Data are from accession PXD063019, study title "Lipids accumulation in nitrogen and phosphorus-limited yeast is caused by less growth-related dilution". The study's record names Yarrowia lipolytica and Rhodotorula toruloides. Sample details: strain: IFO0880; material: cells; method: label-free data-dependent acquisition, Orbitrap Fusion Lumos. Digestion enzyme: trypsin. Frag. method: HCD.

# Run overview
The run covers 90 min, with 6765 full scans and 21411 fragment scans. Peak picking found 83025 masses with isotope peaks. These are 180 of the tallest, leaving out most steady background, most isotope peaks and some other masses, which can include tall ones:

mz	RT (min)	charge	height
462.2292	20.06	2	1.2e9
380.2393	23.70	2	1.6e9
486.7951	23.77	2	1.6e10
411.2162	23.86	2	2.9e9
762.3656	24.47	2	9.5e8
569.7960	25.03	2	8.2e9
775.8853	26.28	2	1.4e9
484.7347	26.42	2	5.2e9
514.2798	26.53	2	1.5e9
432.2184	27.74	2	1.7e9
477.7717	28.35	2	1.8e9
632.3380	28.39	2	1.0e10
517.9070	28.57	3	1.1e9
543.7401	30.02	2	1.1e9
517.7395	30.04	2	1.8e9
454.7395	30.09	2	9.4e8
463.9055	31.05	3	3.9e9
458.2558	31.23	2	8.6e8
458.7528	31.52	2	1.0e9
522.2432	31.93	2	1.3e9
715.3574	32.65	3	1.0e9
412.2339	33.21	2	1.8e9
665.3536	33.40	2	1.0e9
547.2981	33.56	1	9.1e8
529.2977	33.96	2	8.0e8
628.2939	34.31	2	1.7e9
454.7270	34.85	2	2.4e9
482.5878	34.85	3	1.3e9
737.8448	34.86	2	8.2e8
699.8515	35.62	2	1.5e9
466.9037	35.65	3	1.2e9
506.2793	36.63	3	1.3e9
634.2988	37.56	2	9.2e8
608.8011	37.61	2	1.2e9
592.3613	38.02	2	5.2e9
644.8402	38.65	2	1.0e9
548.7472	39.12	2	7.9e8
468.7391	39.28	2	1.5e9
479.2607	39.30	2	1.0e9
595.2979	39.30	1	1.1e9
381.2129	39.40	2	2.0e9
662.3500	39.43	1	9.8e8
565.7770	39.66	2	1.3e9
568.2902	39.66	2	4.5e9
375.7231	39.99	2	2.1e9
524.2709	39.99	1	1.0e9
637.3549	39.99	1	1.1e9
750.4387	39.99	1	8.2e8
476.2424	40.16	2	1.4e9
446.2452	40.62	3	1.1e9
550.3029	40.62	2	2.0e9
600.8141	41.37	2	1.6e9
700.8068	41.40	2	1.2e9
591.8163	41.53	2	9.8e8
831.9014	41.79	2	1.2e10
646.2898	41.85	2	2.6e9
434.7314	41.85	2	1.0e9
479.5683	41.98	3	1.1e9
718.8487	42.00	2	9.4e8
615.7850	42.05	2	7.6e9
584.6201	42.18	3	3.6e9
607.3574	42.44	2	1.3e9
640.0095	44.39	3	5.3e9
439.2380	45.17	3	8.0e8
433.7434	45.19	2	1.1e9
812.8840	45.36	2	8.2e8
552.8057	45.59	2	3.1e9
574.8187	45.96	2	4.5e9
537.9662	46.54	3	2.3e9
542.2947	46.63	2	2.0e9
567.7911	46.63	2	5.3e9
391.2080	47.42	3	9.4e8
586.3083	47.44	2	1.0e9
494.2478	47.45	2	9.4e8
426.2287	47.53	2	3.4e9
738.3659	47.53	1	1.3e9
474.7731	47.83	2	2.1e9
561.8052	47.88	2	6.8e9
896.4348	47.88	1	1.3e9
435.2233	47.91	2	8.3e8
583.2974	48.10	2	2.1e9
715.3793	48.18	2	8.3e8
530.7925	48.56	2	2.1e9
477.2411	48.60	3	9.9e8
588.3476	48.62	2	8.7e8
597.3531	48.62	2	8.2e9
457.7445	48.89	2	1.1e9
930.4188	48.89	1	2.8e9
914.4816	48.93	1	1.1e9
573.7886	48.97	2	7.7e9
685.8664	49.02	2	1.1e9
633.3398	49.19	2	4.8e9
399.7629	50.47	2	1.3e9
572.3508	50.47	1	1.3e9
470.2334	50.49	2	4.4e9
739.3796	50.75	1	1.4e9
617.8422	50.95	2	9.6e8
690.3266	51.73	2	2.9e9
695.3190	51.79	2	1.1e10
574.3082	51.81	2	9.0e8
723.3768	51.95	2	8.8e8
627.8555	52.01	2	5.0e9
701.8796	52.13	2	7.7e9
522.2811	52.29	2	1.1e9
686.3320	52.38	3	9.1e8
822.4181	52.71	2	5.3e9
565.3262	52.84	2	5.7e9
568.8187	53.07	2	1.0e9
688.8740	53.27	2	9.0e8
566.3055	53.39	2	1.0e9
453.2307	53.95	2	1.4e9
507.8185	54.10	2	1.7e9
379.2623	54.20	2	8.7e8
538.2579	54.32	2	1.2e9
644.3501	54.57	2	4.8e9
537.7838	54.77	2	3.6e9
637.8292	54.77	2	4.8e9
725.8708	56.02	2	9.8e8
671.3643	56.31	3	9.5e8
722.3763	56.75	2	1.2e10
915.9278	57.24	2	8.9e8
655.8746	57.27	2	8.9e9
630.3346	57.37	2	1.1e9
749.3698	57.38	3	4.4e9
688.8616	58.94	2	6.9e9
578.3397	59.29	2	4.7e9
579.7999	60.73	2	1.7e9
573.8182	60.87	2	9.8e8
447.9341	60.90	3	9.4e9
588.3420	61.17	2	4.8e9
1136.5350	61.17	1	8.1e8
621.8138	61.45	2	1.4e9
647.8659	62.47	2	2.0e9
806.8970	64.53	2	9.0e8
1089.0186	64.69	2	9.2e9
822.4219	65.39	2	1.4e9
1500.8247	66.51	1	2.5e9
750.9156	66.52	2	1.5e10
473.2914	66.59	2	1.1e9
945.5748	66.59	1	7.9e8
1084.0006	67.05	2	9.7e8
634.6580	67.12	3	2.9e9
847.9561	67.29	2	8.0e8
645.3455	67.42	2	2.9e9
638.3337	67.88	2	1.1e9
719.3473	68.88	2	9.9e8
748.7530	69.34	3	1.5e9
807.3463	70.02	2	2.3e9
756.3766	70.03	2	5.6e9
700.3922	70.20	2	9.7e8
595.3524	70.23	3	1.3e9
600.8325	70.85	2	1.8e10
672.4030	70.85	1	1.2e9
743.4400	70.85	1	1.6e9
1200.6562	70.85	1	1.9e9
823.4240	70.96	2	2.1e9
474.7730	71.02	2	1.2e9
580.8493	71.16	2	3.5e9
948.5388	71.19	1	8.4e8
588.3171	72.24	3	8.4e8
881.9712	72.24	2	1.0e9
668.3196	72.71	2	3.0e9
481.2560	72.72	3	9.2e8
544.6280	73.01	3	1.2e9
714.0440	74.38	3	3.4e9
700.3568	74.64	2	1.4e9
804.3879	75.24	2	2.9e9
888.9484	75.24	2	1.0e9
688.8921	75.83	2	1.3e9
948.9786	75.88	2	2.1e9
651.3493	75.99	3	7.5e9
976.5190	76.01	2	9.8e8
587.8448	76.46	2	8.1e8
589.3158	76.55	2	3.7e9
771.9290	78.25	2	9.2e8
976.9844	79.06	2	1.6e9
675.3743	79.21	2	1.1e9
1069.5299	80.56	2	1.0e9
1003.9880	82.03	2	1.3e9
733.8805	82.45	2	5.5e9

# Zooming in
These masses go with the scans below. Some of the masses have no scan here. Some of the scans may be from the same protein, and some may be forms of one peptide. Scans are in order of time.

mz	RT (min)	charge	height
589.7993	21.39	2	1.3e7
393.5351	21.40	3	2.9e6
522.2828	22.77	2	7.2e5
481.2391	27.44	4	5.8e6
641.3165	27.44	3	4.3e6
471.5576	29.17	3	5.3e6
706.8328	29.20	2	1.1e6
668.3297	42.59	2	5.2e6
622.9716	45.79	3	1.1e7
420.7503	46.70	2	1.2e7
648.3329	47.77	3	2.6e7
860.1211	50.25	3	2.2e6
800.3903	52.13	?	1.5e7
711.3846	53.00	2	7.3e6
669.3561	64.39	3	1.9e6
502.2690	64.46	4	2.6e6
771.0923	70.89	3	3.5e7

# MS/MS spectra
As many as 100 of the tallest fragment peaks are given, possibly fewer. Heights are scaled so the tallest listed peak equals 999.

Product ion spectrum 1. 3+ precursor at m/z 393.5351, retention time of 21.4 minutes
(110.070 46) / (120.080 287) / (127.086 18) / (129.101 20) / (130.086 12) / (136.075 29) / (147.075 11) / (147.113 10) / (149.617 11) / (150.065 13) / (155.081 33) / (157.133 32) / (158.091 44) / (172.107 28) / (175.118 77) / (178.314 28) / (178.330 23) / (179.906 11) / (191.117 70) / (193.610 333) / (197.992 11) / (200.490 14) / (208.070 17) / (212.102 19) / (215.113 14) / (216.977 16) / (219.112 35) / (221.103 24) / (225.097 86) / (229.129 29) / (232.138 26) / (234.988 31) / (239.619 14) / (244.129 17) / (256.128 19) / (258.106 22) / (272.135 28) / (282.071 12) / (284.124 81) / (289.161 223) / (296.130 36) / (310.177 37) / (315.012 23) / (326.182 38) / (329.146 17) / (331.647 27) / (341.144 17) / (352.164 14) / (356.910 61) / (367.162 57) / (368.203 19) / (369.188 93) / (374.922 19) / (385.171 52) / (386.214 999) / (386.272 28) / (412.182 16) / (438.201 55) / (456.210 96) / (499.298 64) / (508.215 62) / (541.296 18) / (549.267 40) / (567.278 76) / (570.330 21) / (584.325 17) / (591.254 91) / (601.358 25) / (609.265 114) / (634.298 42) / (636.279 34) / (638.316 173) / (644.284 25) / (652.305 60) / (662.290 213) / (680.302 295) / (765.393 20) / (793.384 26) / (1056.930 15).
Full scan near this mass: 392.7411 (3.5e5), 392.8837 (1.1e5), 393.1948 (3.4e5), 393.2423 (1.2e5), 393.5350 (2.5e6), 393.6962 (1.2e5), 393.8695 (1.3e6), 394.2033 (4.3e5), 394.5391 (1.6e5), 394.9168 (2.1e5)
Shortlist:
1. SHPGETALPGGR (0.99)
Source protein: RHTO0S11e00826g1_1 (RHTO0S_11e00826g, A0A061BEX2)
Labelled peaks: 110.070: immonium H; 127.086: internal-PG-CO; 155.081: internal-PG; 158.091: y1-NH3; 175.118: y1; 193.610: y4++; 212.102: internal-PGG; 215.113: y2-NH3; 225.097: b2; 232.138: y2; 272.135: y3-NH3; 284.124: internal-PGE; 289.161: y3; 296.130: b6-H2O++; 331.647: b7-H2O++; 368.203: y4-H2O; 369.188: y4-NH3; 385.171: internal-PGET; 386.214: y4; 456.210: internal-PGETA; 499.298: y5; 508.215: b5; 570.330: y6; 591.254: b6-H2O; 609.265: b6; 652.305: a7; 662.290: b7-H2O; 680.302: b7; 765.393: a8; 793.384: b8

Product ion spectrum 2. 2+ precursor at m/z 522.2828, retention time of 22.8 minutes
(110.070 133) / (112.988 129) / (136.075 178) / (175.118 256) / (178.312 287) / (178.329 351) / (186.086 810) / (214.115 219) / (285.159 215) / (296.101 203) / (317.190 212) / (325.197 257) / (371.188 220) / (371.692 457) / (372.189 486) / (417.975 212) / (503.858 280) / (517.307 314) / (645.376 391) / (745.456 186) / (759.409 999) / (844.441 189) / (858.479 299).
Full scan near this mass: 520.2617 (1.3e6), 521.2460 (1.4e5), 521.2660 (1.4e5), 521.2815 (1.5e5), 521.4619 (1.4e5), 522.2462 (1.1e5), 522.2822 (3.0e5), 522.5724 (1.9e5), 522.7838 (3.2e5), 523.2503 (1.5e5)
Shortlist:
1. ANVNQSLAAR (0.99)
Source protein: Proteophosphoglycan ppg4 (AAT19DRAFT_11672, A0A2S9ZW92)
Labelled peaks: 175.118: y1; 186.086: b2; 285.159: b3; 317.190: y3; 371.692: y7-NH3++; 517.307: y5; 645.376: y6; 759.409: y7; 858.479: y8

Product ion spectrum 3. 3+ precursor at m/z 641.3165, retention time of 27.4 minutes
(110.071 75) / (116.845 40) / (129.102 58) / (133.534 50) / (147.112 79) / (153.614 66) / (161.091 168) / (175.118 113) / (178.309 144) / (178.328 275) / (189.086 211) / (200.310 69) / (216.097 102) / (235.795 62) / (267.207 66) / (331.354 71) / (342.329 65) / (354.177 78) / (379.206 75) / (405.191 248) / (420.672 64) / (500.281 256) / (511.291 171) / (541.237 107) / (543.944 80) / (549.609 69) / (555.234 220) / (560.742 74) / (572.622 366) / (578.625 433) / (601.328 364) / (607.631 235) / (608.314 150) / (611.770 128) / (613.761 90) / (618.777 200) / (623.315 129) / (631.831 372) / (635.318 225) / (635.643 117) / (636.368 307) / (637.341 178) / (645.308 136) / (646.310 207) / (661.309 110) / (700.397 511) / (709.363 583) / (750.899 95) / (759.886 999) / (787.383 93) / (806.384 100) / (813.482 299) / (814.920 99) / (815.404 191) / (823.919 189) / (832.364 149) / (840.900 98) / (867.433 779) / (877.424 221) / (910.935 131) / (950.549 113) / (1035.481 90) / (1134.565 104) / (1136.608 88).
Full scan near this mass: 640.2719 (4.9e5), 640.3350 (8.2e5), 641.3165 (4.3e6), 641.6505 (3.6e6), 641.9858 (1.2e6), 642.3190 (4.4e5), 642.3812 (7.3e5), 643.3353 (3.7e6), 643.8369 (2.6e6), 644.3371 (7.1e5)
Shortlist:
1. TSSQTGSHDAHLVTPVER (0.99)
Source protein: Alpha/Beta hydrolase fold (FGENESH: predicted gene_6.510, A0A0K3CGK4)
Labelled peaks: 110.071: immonium H; 161.091: a2; 175.118: y1; 189.086: b2; 216.097: internal-SQ; 500.281: y4; 511.291: y9++; 549.609: y15+++; 555.234: b11++; 578.625: y16+++; 601.328: y5; 607.631: y17+++; 611.770: b12++; 635.318: precursor-H2O+++; 635.643: precursor-NH3+++; 637.341: y11++; 661.309: b13++; 700.397: y6; 709.363: y13++; 759.886: y14++; 813.482: y7; 814.920: y15-H2O++; 815.404: y15-NH3++; 823.919: y15++; 867.433: y16++; 910.935: y17++; 950.549: y8; 1136.608: y10

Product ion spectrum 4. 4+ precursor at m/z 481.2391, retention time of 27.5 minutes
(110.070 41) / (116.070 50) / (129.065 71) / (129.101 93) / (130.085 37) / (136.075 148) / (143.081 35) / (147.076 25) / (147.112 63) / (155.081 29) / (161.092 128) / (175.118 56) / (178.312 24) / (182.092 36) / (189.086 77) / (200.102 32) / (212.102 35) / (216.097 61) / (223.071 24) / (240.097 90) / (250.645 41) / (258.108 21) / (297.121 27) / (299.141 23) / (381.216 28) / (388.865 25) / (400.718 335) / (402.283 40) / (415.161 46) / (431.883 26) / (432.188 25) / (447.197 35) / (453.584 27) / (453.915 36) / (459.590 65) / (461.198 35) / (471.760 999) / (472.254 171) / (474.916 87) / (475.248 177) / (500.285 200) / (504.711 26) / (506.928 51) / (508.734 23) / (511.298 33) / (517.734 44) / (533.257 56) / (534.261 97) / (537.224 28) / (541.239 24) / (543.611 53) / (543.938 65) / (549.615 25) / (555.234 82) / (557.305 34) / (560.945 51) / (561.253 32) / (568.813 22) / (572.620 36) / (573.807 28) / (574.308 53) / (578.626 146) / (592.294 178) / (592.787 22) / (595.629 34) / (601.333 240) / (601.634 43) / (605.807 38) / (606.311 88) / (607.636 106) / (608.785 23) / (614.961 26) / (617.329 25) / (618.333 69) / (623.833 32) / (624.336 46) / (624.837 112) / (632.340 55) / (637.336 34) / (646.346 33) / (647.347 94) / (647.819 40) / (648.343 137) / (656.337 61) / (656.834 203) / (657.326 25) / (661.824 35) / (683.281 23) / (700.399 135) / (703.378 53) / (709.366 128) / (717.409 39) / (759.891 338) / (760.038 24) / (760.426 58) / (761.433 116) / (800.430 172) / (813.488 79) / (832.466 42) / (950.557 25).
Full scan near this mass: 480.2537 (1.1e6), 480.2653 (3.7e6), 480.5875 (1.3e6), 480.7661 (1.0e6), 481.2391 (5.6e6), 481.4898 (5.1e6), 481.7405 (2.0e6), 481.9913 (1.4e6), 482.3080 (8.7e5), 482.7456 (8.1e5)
Same neutral mass as scan 3, at another charge and at about the same time. Recurring here: that scan's y8, y9++, y11++, y13++, y14++, y15+++, y16+++ and y17+++.
Shortlist:
1. TSSQTGSHDAHLVTPVER (0.99)
Source protein: Alpha/Beta hydrolase fold (FGENESH: predicted gene_6.510, A0A0K3CGK4)
Labelled peaks: 110.070: immonium H; 161.092: a2; 175.118: y1; 189.086: b2; 250.645: y4++; 258.108: b3-H2O; 500.285: y4; 506.928: y14+++; 511.298: y9++; 549.615: y15+++; 555.234: b11++; 568.813: y10++; 578.626: y16+++; 601.333: y5; 607.636: y17+++; 637.336: y11++; 700.399: y6; 709.366: y13++; 759.891: y14++; 813.488: y7; 950.557: y8

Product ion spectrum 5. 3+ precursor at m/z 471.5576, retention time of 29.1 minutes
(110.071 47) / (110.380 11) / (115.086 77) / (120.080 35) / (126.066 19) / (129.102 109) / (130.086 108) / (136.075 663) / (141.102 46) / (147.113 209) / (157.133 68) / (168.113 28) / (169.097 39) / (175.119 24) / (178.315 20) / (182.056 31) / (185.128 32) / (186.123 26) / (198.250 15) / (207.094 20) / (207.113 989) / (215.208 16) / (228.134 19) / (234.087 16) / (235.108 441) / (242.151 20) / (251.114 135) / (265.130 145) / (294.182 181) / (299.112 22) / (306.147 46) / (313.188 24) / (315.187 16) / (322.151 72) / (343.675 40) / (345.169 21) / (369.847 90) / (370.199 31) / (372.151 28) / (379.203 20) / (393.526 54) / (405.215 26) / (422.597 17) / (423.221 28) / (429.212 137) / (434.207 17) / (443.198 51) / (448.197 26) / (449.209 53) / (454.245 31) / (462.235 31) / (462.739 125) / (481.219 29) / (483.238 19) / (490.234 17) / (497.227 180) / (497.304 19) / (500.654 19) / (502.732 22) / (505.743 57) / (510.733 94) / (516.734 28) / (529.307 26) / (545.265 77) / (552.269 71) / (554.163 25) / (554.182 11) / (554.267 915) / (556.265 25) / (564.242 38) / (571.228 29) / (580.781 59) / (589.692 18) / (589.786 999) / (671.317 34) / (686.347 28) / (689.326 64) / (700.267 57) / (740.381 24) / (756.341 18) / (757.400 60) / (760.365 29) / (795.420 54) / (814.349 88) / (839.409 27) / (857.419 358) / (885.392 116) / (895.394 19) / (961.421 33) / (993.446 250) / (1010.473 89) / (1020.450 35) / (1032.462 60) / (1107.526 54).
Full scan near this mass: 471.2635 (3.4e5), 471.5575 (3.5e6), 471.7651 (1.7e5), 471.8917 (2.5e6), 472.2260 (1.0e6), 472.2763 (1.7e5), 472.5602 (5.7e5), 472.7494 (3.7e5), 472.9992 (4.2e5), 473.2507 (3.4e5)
Shortlist:
1. AYAPH[Oxidation]PAHEEFK (0.90)
Source protein: BY PROTMAP: gi|472585843|gb|EMS23385.1| stress responsive alpha beta barrel domain protein [Rhodosporidium toruloides NP11] gi|647395763|emb|CDR37443.1| RHTO0S02e14950g1_1 [Rhodosporidium toruloides] (FGENESH: predicted gene_5.48, A0A0K3CDH5)
Labelled peaks: 110.071: immonium H; 120.080: immonium F; 129.102: y1-H2O; 130.086: y1-NH3; 136.075: immonium Y; 141.102: internal-AP-CO; 147.113: y1; 169.097: internal-AP; 207.113: a2; 235.108: b2; 251.114: internal-PH[Oxidation]; 294.182: y2; 306.147: b3; 322.151: internal-APH[Oxidation]; 345.169: y5++; 369.847: y9+++; 393.526: y10+++; 405.215: y3-H2O; 423.221: y3; 429.212: y7++; 497.227: y8-NH3++; 505.743: y8++; 545.265: y9-H2O++; 552.269: y4; 554.267: y9++; 556.265: internal-PH[Oxidation]PAH; 564.242: internal-PAHEE; 580.781: y10-H2O++; 589.786: y10++; 671.317: y11++; 689.326: y5; 760.365: y6; 839.409: y7-H2O; 857.419: y7; 993.446: y8-NH3; 1010.473: y8; 1107.526: y9

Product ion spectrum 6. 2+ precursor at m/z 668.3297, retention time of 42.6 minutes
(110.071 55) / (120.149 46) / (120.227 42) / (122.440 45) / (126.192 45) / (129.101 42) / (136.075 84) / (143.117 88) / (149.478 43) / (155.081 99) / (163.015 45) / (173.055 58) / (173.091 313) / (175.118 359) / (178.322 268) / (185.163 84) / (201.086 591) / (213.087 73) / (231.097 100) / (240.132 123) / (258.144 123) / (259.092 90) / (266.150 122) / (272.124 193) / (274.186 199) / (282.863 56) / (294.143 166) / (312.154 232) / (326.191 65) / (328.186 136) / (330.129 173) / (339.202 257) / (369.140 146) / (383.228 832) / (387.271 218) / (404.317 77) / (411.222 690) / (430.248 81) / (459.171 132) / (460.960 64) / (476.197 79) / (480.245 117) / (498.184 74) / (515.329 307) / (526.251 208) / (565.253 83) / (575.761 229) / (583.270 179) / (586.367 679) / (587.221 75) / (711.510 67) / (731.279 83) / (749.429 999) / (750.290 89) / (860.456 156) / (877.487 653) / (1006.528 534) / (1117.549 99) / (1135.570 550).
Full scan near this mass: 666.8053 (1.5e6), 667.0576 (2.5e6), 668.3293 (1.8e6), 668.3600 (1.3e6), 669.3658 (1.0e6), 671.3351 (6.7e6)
Shortlist:
1. AEEEQYAQLVR (0.99)
Source protein: Proteophosphoglycan ppg4 (AAT19DRAFT_11672, A0A2S9ZW92)
Labelled peaks: 136.075: immonium Y; 173.091: a2; 175.118: y1; 201.086: b2; 231.097: internal-EE-CO; 259.092: internal-EE; 274.186: y2; 330.129: b3; 387.271: y3; 459.171: b4; 515.329: y4; 586.367: y5; 749.429: y6; 750.290: b6; 860.456: y7-NH3; 877.487: y7; 1006.528: y8; 1135.570: y9

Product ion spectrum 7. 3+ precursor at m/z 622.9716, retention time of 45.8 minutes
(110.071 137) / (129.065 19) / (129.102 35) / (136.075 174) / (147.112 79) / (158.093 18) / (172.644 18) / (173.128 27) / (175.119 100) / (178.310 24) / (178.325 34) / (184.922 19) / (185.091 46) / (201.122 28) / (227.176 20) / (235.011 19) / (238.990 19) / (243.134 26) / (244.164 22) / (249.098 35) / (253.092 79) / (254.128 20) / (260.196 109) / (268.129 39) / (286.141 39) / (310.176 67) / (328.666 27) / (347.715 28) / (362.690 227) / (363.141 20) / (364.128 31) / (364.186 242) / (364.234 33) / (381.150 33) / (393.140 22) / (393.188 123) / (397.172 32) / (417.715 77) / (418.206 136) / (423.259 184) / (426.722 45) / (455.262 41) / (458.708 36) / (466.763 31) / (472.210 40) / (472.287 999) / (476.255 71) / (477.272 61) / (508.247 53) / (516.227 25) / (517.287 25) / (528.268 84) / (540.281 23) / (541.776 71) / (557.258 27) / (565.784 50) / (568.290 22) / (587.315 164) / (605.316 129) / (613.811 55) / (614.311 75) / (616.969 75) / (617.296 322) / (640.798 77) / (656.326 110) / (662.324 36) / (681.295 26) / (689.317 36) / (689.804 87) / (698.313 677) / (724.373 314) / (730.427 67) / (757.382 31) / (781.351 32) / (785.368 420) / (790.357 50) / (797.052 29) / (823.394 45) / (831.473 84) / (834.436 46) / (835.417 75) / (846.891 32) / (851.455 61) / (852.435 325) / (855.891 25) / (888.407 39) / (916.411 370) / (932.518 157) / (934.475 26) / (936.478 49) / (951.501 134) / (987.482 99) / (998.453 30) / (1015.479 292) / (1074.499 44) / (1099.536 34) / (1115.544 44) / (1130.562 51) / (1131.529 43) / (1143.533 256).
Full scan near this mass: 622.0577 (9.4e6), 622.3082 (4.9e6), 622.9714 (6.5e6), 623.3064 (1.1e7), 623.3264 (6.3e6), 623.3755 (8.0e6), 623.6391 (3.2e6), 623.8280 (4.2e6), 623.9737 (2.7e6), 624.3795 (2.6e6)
Shortlist:
1. RNWAQEMVQHDPSIR (0.99)
Source protein: serine C-palmitoyltransferase (FGENESH: predicted gene_12.208, A0A0K3CNB9)
Labelled peaks: 110.071: immonium H; 158.093: y1-NH3; 173.128: internal-SI-CO; 175.119: y1; 185.091: internal-PS; 201.122: internal-SI; 253.092: internal-HD; 254.128: b2-NH3; 328.666: b5++; 362.690: y6++; 381.150: internal-QHD; 393.188: b6++; 417.715: y7-H2O++; 418.206: y7-NH3++; 426.722: y7++; 455.262: y4-NH3; 458.708: b7++; 472.287: y4; 476.255: y8++; 508.247: b8++; 528.268: b4; 541.776: y9++; 587.315: y5; 616.969: precursor-H2O+++; 617.296: precursor-NH3+++; 640.798: b10++; 656.326: b5; 689.804: b11-NH3++; 698.313: b11++; 724.373: y6; 781.351: b13-H2O++; 785.368: b6; 790.357: b13++; 846.891: b14++; 852.435: y7; 916.411: b7; 934.475: y8-NH3; 951.501: y8; 987.482: a8; 998.453: b8-NH3; 1015.479: b8; 1115.544: a9; 1143.533: b9

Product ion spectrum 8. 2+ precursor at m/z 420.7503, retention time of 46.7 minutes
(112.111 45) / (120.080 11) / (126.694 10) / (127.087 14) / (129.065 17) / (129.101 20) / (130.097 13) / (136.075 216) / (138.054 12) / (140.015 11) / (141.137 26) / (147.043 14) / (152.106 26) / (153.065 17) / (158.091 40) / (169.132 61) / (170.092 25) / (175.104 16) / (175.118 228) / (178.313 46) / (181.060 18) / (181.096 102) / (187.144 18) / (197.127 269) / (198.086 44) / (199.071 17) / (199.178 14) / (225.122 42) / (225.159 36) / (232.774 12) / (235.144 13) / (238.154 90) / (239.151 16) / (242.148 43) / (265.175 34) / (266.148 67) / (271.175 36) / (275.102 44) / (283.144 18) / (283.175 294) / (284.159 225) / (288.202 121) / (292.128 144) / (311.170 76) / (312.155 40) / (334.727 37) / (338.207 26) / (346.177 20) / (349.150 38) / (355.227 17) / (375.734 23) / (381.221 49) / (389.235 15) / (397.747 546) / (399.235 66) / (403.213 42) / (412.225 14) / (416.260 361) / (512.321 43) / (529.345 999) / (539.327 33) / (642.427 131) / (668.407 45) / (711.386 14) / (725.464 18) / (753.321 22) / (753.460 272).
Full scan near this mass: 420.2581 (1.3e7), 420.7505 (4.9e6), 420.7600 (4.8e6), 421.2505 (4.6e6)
Shortlist:
1. DPVIGALR (0.65)
2. anything else (0.35)
Source protein: DNA 3'-5' helicase (B0I71DRAFT_127144, A0A1H6PWM2, Yarrowia lipolytica), if the peptide is right
Labelled peaks: 158.091: y1-NH3; 175.118: y1; 242.148: internal-IGA; 265.175: y5++; 271.175: y2-NH3; 284.159: a3; 288.202: y2; 312.155: b3; 399.235: y4-NH3; 416.260: y4; 512.321: y5-NH3; 529.345: y5; 725.464: y7

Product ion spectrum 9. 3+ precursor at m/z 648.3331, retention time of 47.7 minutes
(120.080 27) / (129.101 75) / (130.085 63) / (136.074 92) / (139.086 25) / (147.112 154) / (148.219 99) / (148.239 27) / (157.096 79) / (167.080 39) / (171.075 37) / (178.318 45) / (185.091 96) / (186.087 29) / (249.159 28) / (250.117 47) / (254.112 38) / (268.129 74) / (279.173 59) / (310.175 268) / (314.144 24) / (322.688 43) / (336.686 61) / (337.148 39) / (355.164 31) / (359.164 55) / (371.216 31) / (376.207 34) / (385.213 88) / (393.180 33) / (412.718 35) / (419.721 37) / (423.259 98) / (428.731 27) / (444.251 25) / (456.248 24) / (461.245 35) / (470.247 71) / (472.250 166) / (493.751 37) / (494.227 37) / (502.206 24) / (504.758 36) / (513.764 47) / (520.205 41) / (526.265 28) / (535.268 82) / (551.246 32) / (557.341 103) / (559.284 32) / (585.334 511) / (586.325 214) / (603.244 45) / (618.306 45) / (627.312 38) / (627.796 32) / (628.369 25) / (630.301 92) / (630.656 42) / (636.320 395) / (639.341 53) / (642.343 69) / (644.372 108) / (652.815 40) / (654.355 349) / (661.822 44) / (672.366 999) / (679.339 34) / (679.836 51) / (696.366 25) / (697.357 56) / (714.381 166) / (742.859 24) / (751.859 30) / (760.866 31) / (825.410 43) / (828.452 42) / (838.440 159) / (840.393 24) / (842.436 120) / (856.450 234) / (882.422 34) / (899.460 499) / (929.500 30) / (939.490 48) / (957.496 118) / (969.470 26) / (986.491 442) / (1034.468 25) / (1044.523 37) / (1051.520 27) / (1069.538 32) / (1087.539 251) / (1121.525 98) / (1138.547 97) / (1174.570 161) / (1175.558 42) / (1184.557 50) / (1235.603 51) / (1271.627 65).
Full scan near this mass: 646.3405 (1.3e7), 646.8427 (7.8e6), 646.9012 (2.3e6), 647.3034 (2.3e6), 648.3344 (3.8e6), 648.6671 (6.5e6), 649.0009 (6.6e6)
Shortlist:
1. SRDLISPSTSGQQYLYK (0.99)
Source protein: protein-ribulosamine 3-kinase (FGENESH: predicted gene_9.8, A0A0K3CNR0)
Labelled peaks: 129.101: y1-H2O; 130.085: y1-NH3; 136.074: immonium Y; 147.112: y1; 157.096: internal-SP-CO; 167.080: internal-SP-H2O; 185.091: internal-SP; 186.087: internal-GQ; 310.175: y2; 314.144: internal-GQQ; 336.686: b6++; 359.164: b3; 376.207: b7-H2O++; 385.213: b7++; 419.721: b8-H2O++; 423.259: y3; 428.731: b8++; 470.247: b9-H2O++; 472.250: b4; 493.751: y8++; 513.764: b10-H2O++; 535.268: y9-H2O++; 557.341: a5; 585.334: b5; 586.325: y4; 627.312: y11-H2O++; 627.796: y11-NH3++; 636.320: y11++; 644.372: a6; 654.355: b6-H2O; 672.366: b6; 679.339: b13++; 679.836: y12++; 697.357: y5-NH3; 714.381: y5; 751.859: b14-H2O++; 760.866: b14++; 825.410: y6-NH3; 828.452: a8; 838.440: b8-H2O; 842.436: y6; 856.450: b8; 899.460: y7; 929.500: a9; 939.490: b9-H2O; 957.496: b9; 969.470: y8-NH3; 986.491: y8; 1044.523: b10; 1069.538: y9-H2O; 1087.539: y9; 1174.570: y10; 1271.627: y11

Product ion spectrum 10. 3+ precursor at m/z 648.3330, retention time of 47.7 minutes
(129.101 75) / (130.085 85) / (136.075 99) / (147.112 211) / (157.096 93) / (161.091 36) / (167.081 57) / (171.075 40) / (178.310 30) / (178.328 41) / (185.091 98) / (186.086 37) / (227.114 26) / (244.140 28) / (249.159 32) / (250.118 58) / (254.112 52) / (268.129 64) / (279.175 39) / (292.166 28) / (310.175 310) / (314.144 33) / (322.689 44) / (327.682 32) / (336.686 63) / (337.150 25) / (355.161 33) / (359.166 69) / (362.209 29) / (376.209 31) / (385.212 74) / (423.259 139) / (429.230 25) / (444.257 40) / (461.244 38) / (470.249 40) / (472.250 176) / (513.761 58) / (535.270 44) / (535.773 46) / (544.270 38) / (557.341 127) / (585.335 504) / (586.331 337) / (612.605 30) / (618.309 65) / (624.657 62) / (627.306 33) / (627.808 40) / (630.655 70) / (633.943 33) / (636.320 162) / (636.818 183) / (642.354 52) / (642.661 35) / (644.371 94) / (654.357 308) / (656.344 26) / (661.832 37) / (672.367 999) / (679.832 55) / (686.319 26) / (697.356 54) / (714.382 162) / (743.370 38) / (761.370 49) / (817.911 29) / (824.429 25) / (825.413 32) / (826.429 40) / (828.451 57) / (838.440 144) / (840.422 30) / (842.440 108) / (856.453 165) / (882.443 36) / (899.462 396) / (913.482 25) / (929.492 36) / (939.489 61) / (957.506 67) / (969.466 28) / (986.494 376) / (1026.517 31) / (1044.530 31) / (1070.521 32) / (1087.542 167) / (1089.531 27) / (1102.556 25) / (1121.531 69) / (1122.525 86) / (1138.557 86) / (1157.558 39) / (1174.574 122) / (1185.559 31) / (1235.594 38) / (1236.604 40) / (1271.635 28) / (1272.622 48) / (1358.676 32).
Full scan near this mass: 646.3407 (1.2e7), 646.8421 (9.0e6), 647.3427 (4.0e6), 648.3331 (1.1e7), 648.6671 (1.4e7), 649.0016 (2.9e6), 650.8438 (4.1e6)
The same precursor as scan 9 and at about the same time. Recurring here: scan 9's y6, y7, y8, y9, y10, y11, y11++ and y12++.
Shortlist:
1. SRDLISPSTSGQQYLYK (0.99)
Source protein: protein-ribulosamine 3-kinase (FGENESH: predicted gene_9.8, A0A0K3CNR0)
Labelled peaks: 129.101: y1-H2O; 130.085: y1-NH3; 136.075: immonium Y; 147.112: y1; 157.096: internal-SP-CO; 167.081: internal-SP-H2O; 185.091: internal-SP; 186.086: internal-GQ; 227.114: b2-NH3; 244.140: b2; 292.166: y2-H2O; 310.175: y2; 314.144: internal-GQQ; 327.682: b6-H2O++; 336.686: b6++; 359.166: b3; 376.209: b7-H2O++; 385.212: b7++; 423.259: y3; 444.257: a4; 470.249: b9-H2O++; 472.250: b4; 513.761: b10-H2O++; 535.270: y9-H2O++; 535.773: y9-H2O++ M+1; 544.270: y9++; 557.341: a5; 585.335: b5; 627.306: y11-H2O++; 627.808: y11-NH3++; 636.320: y11++; 636.818: y11++ M+1; 642.661: precursor-NH3+++; 644.371: a6; 654.357: b6-H2O; 672.367: b6; 679.832: y12++; 697.356: y5-NH3; 714.382: y5; 825.413: y6-NH3; 828.451: a8; 838.440: b8-H2O; 842.440: y6; 856.453: b8; 882.443: y7-NH3; 899.462: y7; 939.489: b9-H2O; 957.506: b9; 969.466: y8-NH3; 986.494: y8; 1026.517: b10-H2O; 1044.530: b10; 1070.521: y9-NH3; 1087.542: y9; 1157.558: y10-NH3; 1174.574: y10; 1271.635: y11

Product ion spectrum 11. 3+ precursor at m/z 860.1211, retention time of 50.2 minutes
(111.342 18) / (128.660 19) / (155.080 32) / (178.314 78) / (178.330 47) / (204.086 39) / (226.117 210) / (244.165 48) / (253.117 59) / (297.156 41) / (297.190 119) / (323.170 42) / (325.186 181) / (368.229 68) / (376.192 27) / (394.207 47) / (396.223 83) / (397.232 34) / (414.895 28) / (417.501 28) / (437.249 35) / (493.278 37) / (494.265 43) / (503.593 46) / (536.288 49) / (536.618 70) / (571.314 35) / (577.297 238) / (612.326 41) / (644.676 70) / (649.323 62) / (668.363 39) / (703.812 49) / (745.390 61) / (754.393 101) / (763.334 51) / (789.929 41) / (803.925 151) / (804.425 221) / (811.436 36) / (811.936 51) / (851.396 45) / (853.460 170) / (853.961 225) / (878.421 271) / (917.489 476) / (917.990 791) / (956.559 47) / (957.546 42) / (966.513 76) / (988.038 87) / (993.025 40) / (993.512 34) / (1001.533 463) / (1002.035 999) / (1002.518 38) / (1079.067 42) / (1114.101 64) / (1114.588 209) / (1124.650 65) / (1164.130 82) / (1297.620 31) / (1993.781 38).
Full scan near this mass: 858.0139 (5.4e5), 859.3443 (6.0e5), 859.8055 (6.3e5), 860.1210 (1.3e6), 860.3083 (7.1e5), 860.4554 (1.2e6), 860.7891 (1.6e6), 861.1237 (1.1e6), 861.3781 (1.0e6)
Shortlist:
1. RSHSSVSHPPPQPIVVQPAPGAVAY (0.90)
Source protein: serine C-palmitoyltransferase (FGENESH: predicted gene_12.208, A0A0K3CNB9)
Labelled peaks: 226.117: internal-APG; 253.117: y2; 297.156: internal-QPA; 323.170: internal-PPQ; 325.186: internal-VQP; 394.207: internal-QPAP; 396.223: internal-VQPA; 493.278: internal-PAPGAV; 577.297: y6; 649.323: b12++; 745.390: y8; 754.393: b14++; 803.925: b15++; 804.425: b15++ M+1; 853.460: b16++; 853.961: b16++ M+1; 878.421: b8; 917.489: b17++; 917.990: b17++ M+1; 993.025: b19-NH3++; 1001.533: b19++; 1002.035: b19++ M+1

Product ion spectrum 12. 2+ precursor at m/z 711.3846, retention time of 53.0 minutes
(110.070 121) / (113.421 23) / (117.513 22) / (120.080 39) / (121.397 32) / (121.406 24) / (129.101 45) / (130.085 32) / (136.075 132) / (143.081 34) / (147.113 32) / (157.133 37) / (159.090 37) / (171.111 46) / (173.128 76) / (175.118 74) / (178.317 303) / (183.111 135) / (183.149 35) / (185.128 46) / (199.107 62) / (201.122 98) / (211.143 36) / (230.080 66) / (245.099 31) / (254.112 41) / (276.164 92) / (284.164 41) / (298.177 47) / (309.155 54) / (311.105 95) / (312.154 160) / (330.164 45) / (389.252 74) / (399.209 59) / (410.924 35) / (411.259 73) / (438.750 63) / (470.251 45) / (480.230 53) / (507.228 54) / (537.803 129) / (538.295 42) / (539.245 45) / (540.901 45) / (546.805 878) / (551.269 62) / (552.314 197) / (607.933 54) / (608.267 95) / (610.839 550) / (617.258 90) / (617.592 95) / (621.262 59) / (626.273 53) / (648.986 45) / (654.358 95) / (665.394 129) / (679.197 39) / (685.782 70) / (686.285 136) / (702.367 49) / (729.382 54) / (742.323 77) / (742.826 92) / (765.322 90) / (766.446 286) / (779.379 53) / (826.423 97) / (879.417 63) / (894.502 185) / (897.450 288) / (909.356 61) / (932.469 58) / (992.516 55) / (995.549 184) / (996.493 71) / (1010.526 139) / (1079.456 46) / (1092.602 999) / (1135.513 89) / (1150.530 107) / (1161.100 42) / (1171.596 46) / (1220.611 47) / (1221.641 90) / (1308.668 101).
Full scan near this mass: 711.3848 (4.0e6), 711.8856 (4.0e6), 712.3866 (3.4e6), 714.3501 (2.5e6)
Shortlist:
1. LSQ[Deamidated]PTQTLYITR (0.99)
Source protein: Proteophosphoglycan ppg4 (AAT19DRAFT_11672, A0A2S9ZW92)
Labelled peaks: 136.075: immonium Y; 171.111: internal-PT-CO; 173.128: a2; 175.118: y1; 183.111: b2-H2O; 199.107: internal-PT; 201.122: b2; 276.164: y2; 312.154: b3-H2O; 330.164: b3; 389.252: y3; 438.750: y7-H2O++; 537.803: y9-H2O++; 538.295: y9-NH3++; 546.805: y9++; 552.314: y4; 665.394: y5; 766.446: y6; 894.502: y7; 995.549: y8; 1092.602: y9; 1221.641: y10; 1308.668: y11

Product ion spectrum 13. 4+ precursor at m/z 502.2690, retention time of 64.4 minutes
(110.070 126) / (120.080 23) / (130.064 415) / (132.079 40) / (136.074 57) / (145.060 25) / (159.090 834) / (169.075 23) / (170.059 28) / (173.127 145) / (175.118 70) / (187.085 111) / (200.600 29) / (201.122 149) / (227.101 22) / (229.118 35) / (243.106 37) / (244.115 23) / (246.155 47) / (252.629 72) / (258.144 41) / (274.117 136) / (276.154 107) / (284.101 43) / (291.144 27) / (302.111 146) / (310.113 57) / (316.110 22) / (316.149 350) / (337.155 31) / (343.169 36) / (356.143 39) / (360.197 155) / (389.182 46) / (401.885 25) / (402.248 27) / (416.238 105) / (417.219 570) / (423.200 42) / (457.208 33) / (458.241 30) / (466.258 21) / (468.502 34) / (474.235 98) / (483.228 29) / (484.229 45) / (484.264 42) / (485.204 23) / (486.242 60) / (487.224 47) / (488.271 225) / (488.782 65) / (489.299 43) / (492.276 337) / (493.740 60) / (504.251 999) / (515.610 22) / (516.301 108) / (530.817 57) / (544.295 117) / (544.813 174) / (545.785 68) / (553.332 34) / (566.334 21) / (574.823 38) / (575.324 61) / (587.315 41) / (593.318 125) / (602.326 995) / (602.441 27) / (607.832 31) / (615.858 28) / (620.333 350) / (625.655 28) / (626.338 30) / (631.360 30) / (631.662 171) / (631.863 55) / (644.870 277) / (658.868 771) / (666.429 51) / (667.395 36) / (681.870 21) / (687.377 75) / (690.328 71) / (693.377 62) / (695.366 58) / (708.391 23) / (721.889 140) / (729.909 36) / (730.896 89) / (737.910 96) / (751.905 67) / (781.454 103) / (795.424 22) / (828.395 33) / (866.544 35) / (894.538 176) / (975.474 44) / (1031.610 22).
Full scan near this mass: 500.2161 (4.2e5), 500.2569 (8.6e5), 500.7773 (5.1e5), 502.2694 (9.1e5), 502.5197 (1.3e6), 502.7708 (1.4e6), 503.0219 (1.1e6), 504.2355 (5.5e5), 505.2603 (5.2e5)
Shortlist:
1. LDVRPSLLHGDLWSGNAR (0.99)
Source protein: protein-ribulosamine 3-kinase (FGENESH: predicted gene_9.8, A0A0K3CNR0)
Labelled peaks: 110.070: immonium H; 145.060: internal-SG; 159.090: immonium W; 175.118: y1; 200.600: y4-NH3++; 201.122: a2; 229.118: b2; 243.106: internal-GNA; 244.115: y5-NH3++; 246.155: y2; 252.629: y5++; 274.117: internal-WS; 310.113: internal-HGD; 337.155: y6-NH3++; 343.169: y3-NH3; 360.197: y3; 401.885: b11+++; 417.219: y4; 423.200: internal-LHGD; 486.242: y5-H2O; 487.224: y5-NH3; 504.251: y5; 516.301: b9++; 544.813: b10++; 593.318: y16+++; 602.326: b11++; 631.662: y17+++; 658.868: b12++; 690.328: y6; 751.905: b13++; 781.454: b7; 795.424: b14++; 866.544: a8; 894.538: b8

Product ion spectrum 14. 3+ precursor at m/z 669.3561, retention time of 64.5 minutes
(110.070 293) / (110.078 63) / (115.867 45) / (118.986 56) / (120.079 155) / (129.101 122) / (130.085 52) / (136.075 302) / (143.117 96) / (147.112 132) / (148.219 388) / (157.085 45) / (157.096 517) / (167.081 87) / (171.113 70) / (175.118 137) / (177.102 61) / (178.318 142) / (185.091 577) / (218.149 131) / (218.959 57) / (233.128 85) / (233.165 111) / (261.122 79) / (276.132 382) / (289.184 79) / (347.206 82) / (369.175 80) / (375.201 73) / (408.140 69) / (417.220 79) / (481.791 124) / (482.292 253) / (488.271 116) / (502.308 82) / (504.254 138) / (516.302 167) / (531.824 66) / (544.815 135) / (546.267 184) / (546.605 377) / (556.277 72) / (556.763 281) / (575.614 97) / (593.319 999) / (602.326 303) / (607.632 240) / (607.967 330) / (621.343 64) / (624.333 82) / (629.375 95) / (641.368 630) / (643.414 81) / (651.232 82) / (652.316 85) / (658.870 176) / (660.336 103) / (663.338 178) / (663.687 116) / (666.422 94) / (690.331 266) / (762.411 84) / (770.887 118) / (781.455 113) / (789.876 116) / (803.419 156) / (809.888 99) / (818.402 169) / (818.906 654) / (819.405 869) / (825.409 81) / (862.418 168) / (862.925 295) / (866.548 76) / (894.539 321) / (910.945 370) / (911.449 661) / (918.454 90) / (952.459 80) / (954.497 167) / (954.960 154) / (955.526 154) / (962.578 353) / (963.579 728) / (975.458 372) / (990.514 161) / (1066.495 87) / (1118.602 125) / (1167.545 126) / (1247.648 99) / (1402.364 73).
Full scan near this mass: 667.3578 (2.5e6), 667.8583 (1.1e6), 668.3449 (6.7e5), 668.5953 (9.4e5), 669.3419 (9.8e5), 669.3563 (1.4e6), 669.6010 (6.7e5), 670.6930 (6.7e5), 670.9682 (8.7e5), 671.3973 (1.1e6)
Same neutral mass as scan 13, at another charge and at about the same time. Shared peaks include that scan's b9++, b10++, b11++, b12++, y1, y4, y5 and y6.
Shortlist:
1. LDVRPSLLHGDLWSGNAR (0.99)
Source protein: protein-ribulosamine 3-kinase (FGENESH: predicted gene_9.8, A0A0K3CNR0)
Labelled peaks: 110.070: immonium H; 175.118: y1; 417.220: y4; 504.254: y5; 516.302: b9++; 544.815: b10++; 556.763: y10++; 593.319: b11-H2O++; 602.326: b11++; 658.870: b12++; 663.687: precursor-NH3+++; 690.331: y6; 781.455: b7; 803.419: y7; 866.548: a8; 894.539: b8; 975.458: y9

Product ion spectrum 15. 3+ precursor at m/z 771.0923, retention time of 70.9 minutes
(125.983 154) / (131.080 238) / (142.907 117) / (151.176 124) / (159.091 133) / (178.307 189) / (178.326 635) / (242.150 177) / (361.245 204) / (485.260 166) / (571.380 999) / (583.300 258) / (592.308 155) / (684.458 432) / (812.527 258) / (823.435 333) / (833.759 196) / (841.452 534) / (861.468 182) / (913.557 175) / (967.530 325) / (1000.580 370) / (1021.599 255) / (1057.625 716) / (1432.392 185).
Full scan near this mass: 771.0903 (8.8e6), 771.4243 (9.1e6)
Shortlist:
1. SAIVVHSFPTGSAGSTQLPITLK (0.90)
Source protein: FGENESH: predicted gene_12.300 protein (FGENESH: predicted gene_12.300, A0A0K3CKW6)
Labelled peaks: 131.080: a2; 242.150: internal-QL; 361.245: y3; 571.380: y5; 583.300: b12-H2O++; 592.308: b12++; 684.458: y6; 812.527: y7; 823.435: b8-H2O; 841.452: b8; 913.557: y8; 1057.625: y10

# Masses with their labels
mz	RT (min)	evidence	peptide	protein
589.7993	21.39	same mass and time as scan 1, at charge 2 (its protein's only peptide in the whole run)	SHPGETALPGGR	RHTO0S11e00826g1_1 (A0A061BEX2) (rests on one peptide)
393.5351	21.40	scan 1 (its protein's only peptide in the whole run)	SHPGETALPGGR	RHTO0S11e00826g1_1 (A0A061BEX2) (rests on one peptide)
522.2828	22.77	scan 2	ANVNQSLAAR	Proteophosphoglycan ppg4 (A0A2S9ZW92)
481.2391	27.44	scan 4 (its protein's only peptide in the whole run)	TSSQTGSHDAHLVTPVER	Alpha/Beta hydrolase fold (A0A0K3CGK4) (rests on one peptide)
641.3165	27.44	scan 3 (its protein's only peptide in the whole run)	TSSQTGSHDAHLVTPVER	Alpha/Beta hydrolase fold (A0A0K3CGK4) (rests on one peptide)
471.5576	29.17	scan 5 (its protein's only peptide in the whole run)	AYAPH[Oxidation]PAHEEFK	BY PROTMAP: gi|472585843|gb|EMS23385.1| stress responsive alpha beta barrel domain protein [Rhodosporidium toruloides NP11] gi|647395763|emb|CDR37443.1| RHTO0S02e14950g1_1 [Rhodosporidium toruloides] (A0A0K3CDH5) (rests on one peptide)
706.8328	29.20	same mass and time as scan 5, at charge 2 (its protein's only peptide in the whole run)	AYAPH[Oxidation]PAHEEFK	BY PROTMAP: gi|472585843|gb|EMS23385.1| stress responsive alpha beta barrel domain protein [Rhodosporidium toruloides NP11] gi|647395763|emb|CDR37443.1| RHTO0S02e14950g1_1 [Rhodosporidium toruloides] (A0A0K3CDH5) (rests on one peptide)
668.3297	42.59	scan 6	AEEEQYAQLVR	Proteophosphoglycan ppg4 (A0A2S9ZW92)
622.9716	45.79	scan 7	RNWAQEMVQHDPSIR	serine C-palmitoyltransferase (A0A0K3CNB9)
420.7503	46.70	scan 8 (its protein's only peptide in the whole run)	DPVIGALR (uncertain)	DNA 3'-5' helicase (A0A1H6PWM2), if the peptide is right (rests on one peptide)
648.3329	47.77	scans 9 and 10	SRDLISPSTSGQQYLYK	protein-ribulosamine 3-kinase (A0A0K3CNR0)
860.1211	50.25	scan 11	RSHSSVSHPPPQPIVVQPAPGAVAY	serine C-palmitoyltransferase (A0A0K3CNB9)
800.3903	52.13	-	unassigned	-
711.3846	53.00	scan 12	LSQ[Deamidated]PTQTLYITR	Proteophosphoglycan ppg4 (A0A2S9ZW92)
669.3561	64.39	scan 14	LDVRPSLLHGDLWSGNAR	protein-ribulosamine 3-kinase (A0A0K3CNR0)
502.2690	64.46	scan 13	LDVRPSLLHGDLWSGNAR	protein-ribulosamine 3-kinase (A0A0K3CNR0)
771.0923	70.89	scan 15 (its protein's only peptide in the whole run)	SAIVVHSFPTGSAGSTQLPITLK	FGENESH: predicted gene_12.300 protein (A0A0K3CKW6) (rests on one peptide)

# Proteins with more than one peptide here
- Scans 2, 6 and 12: 3 peptides of Proteophosphoglycan ppg4 (AAT19DRAFT_11672, A0A2S9ZW92). These scans cover residues 133-143, 160-169 and 400-411 of its 465 residues.
- Scans 7 and 11: 2 peptides of serine C-palmitoyltransferase (FGENESH: predicted gene_12.208, A0A0K3CNB9). These scans cover residues 491-515 and 568-582 of its 614 residues.
- Scans 9, 10, 13 and 14: 2 peptides of protein-ribulosamine 3-kinase (FGENESH: predicted gene_9.8, A0A0K3CNR0). These scans cover residues 24-40 and 179-196 of its 293 residues.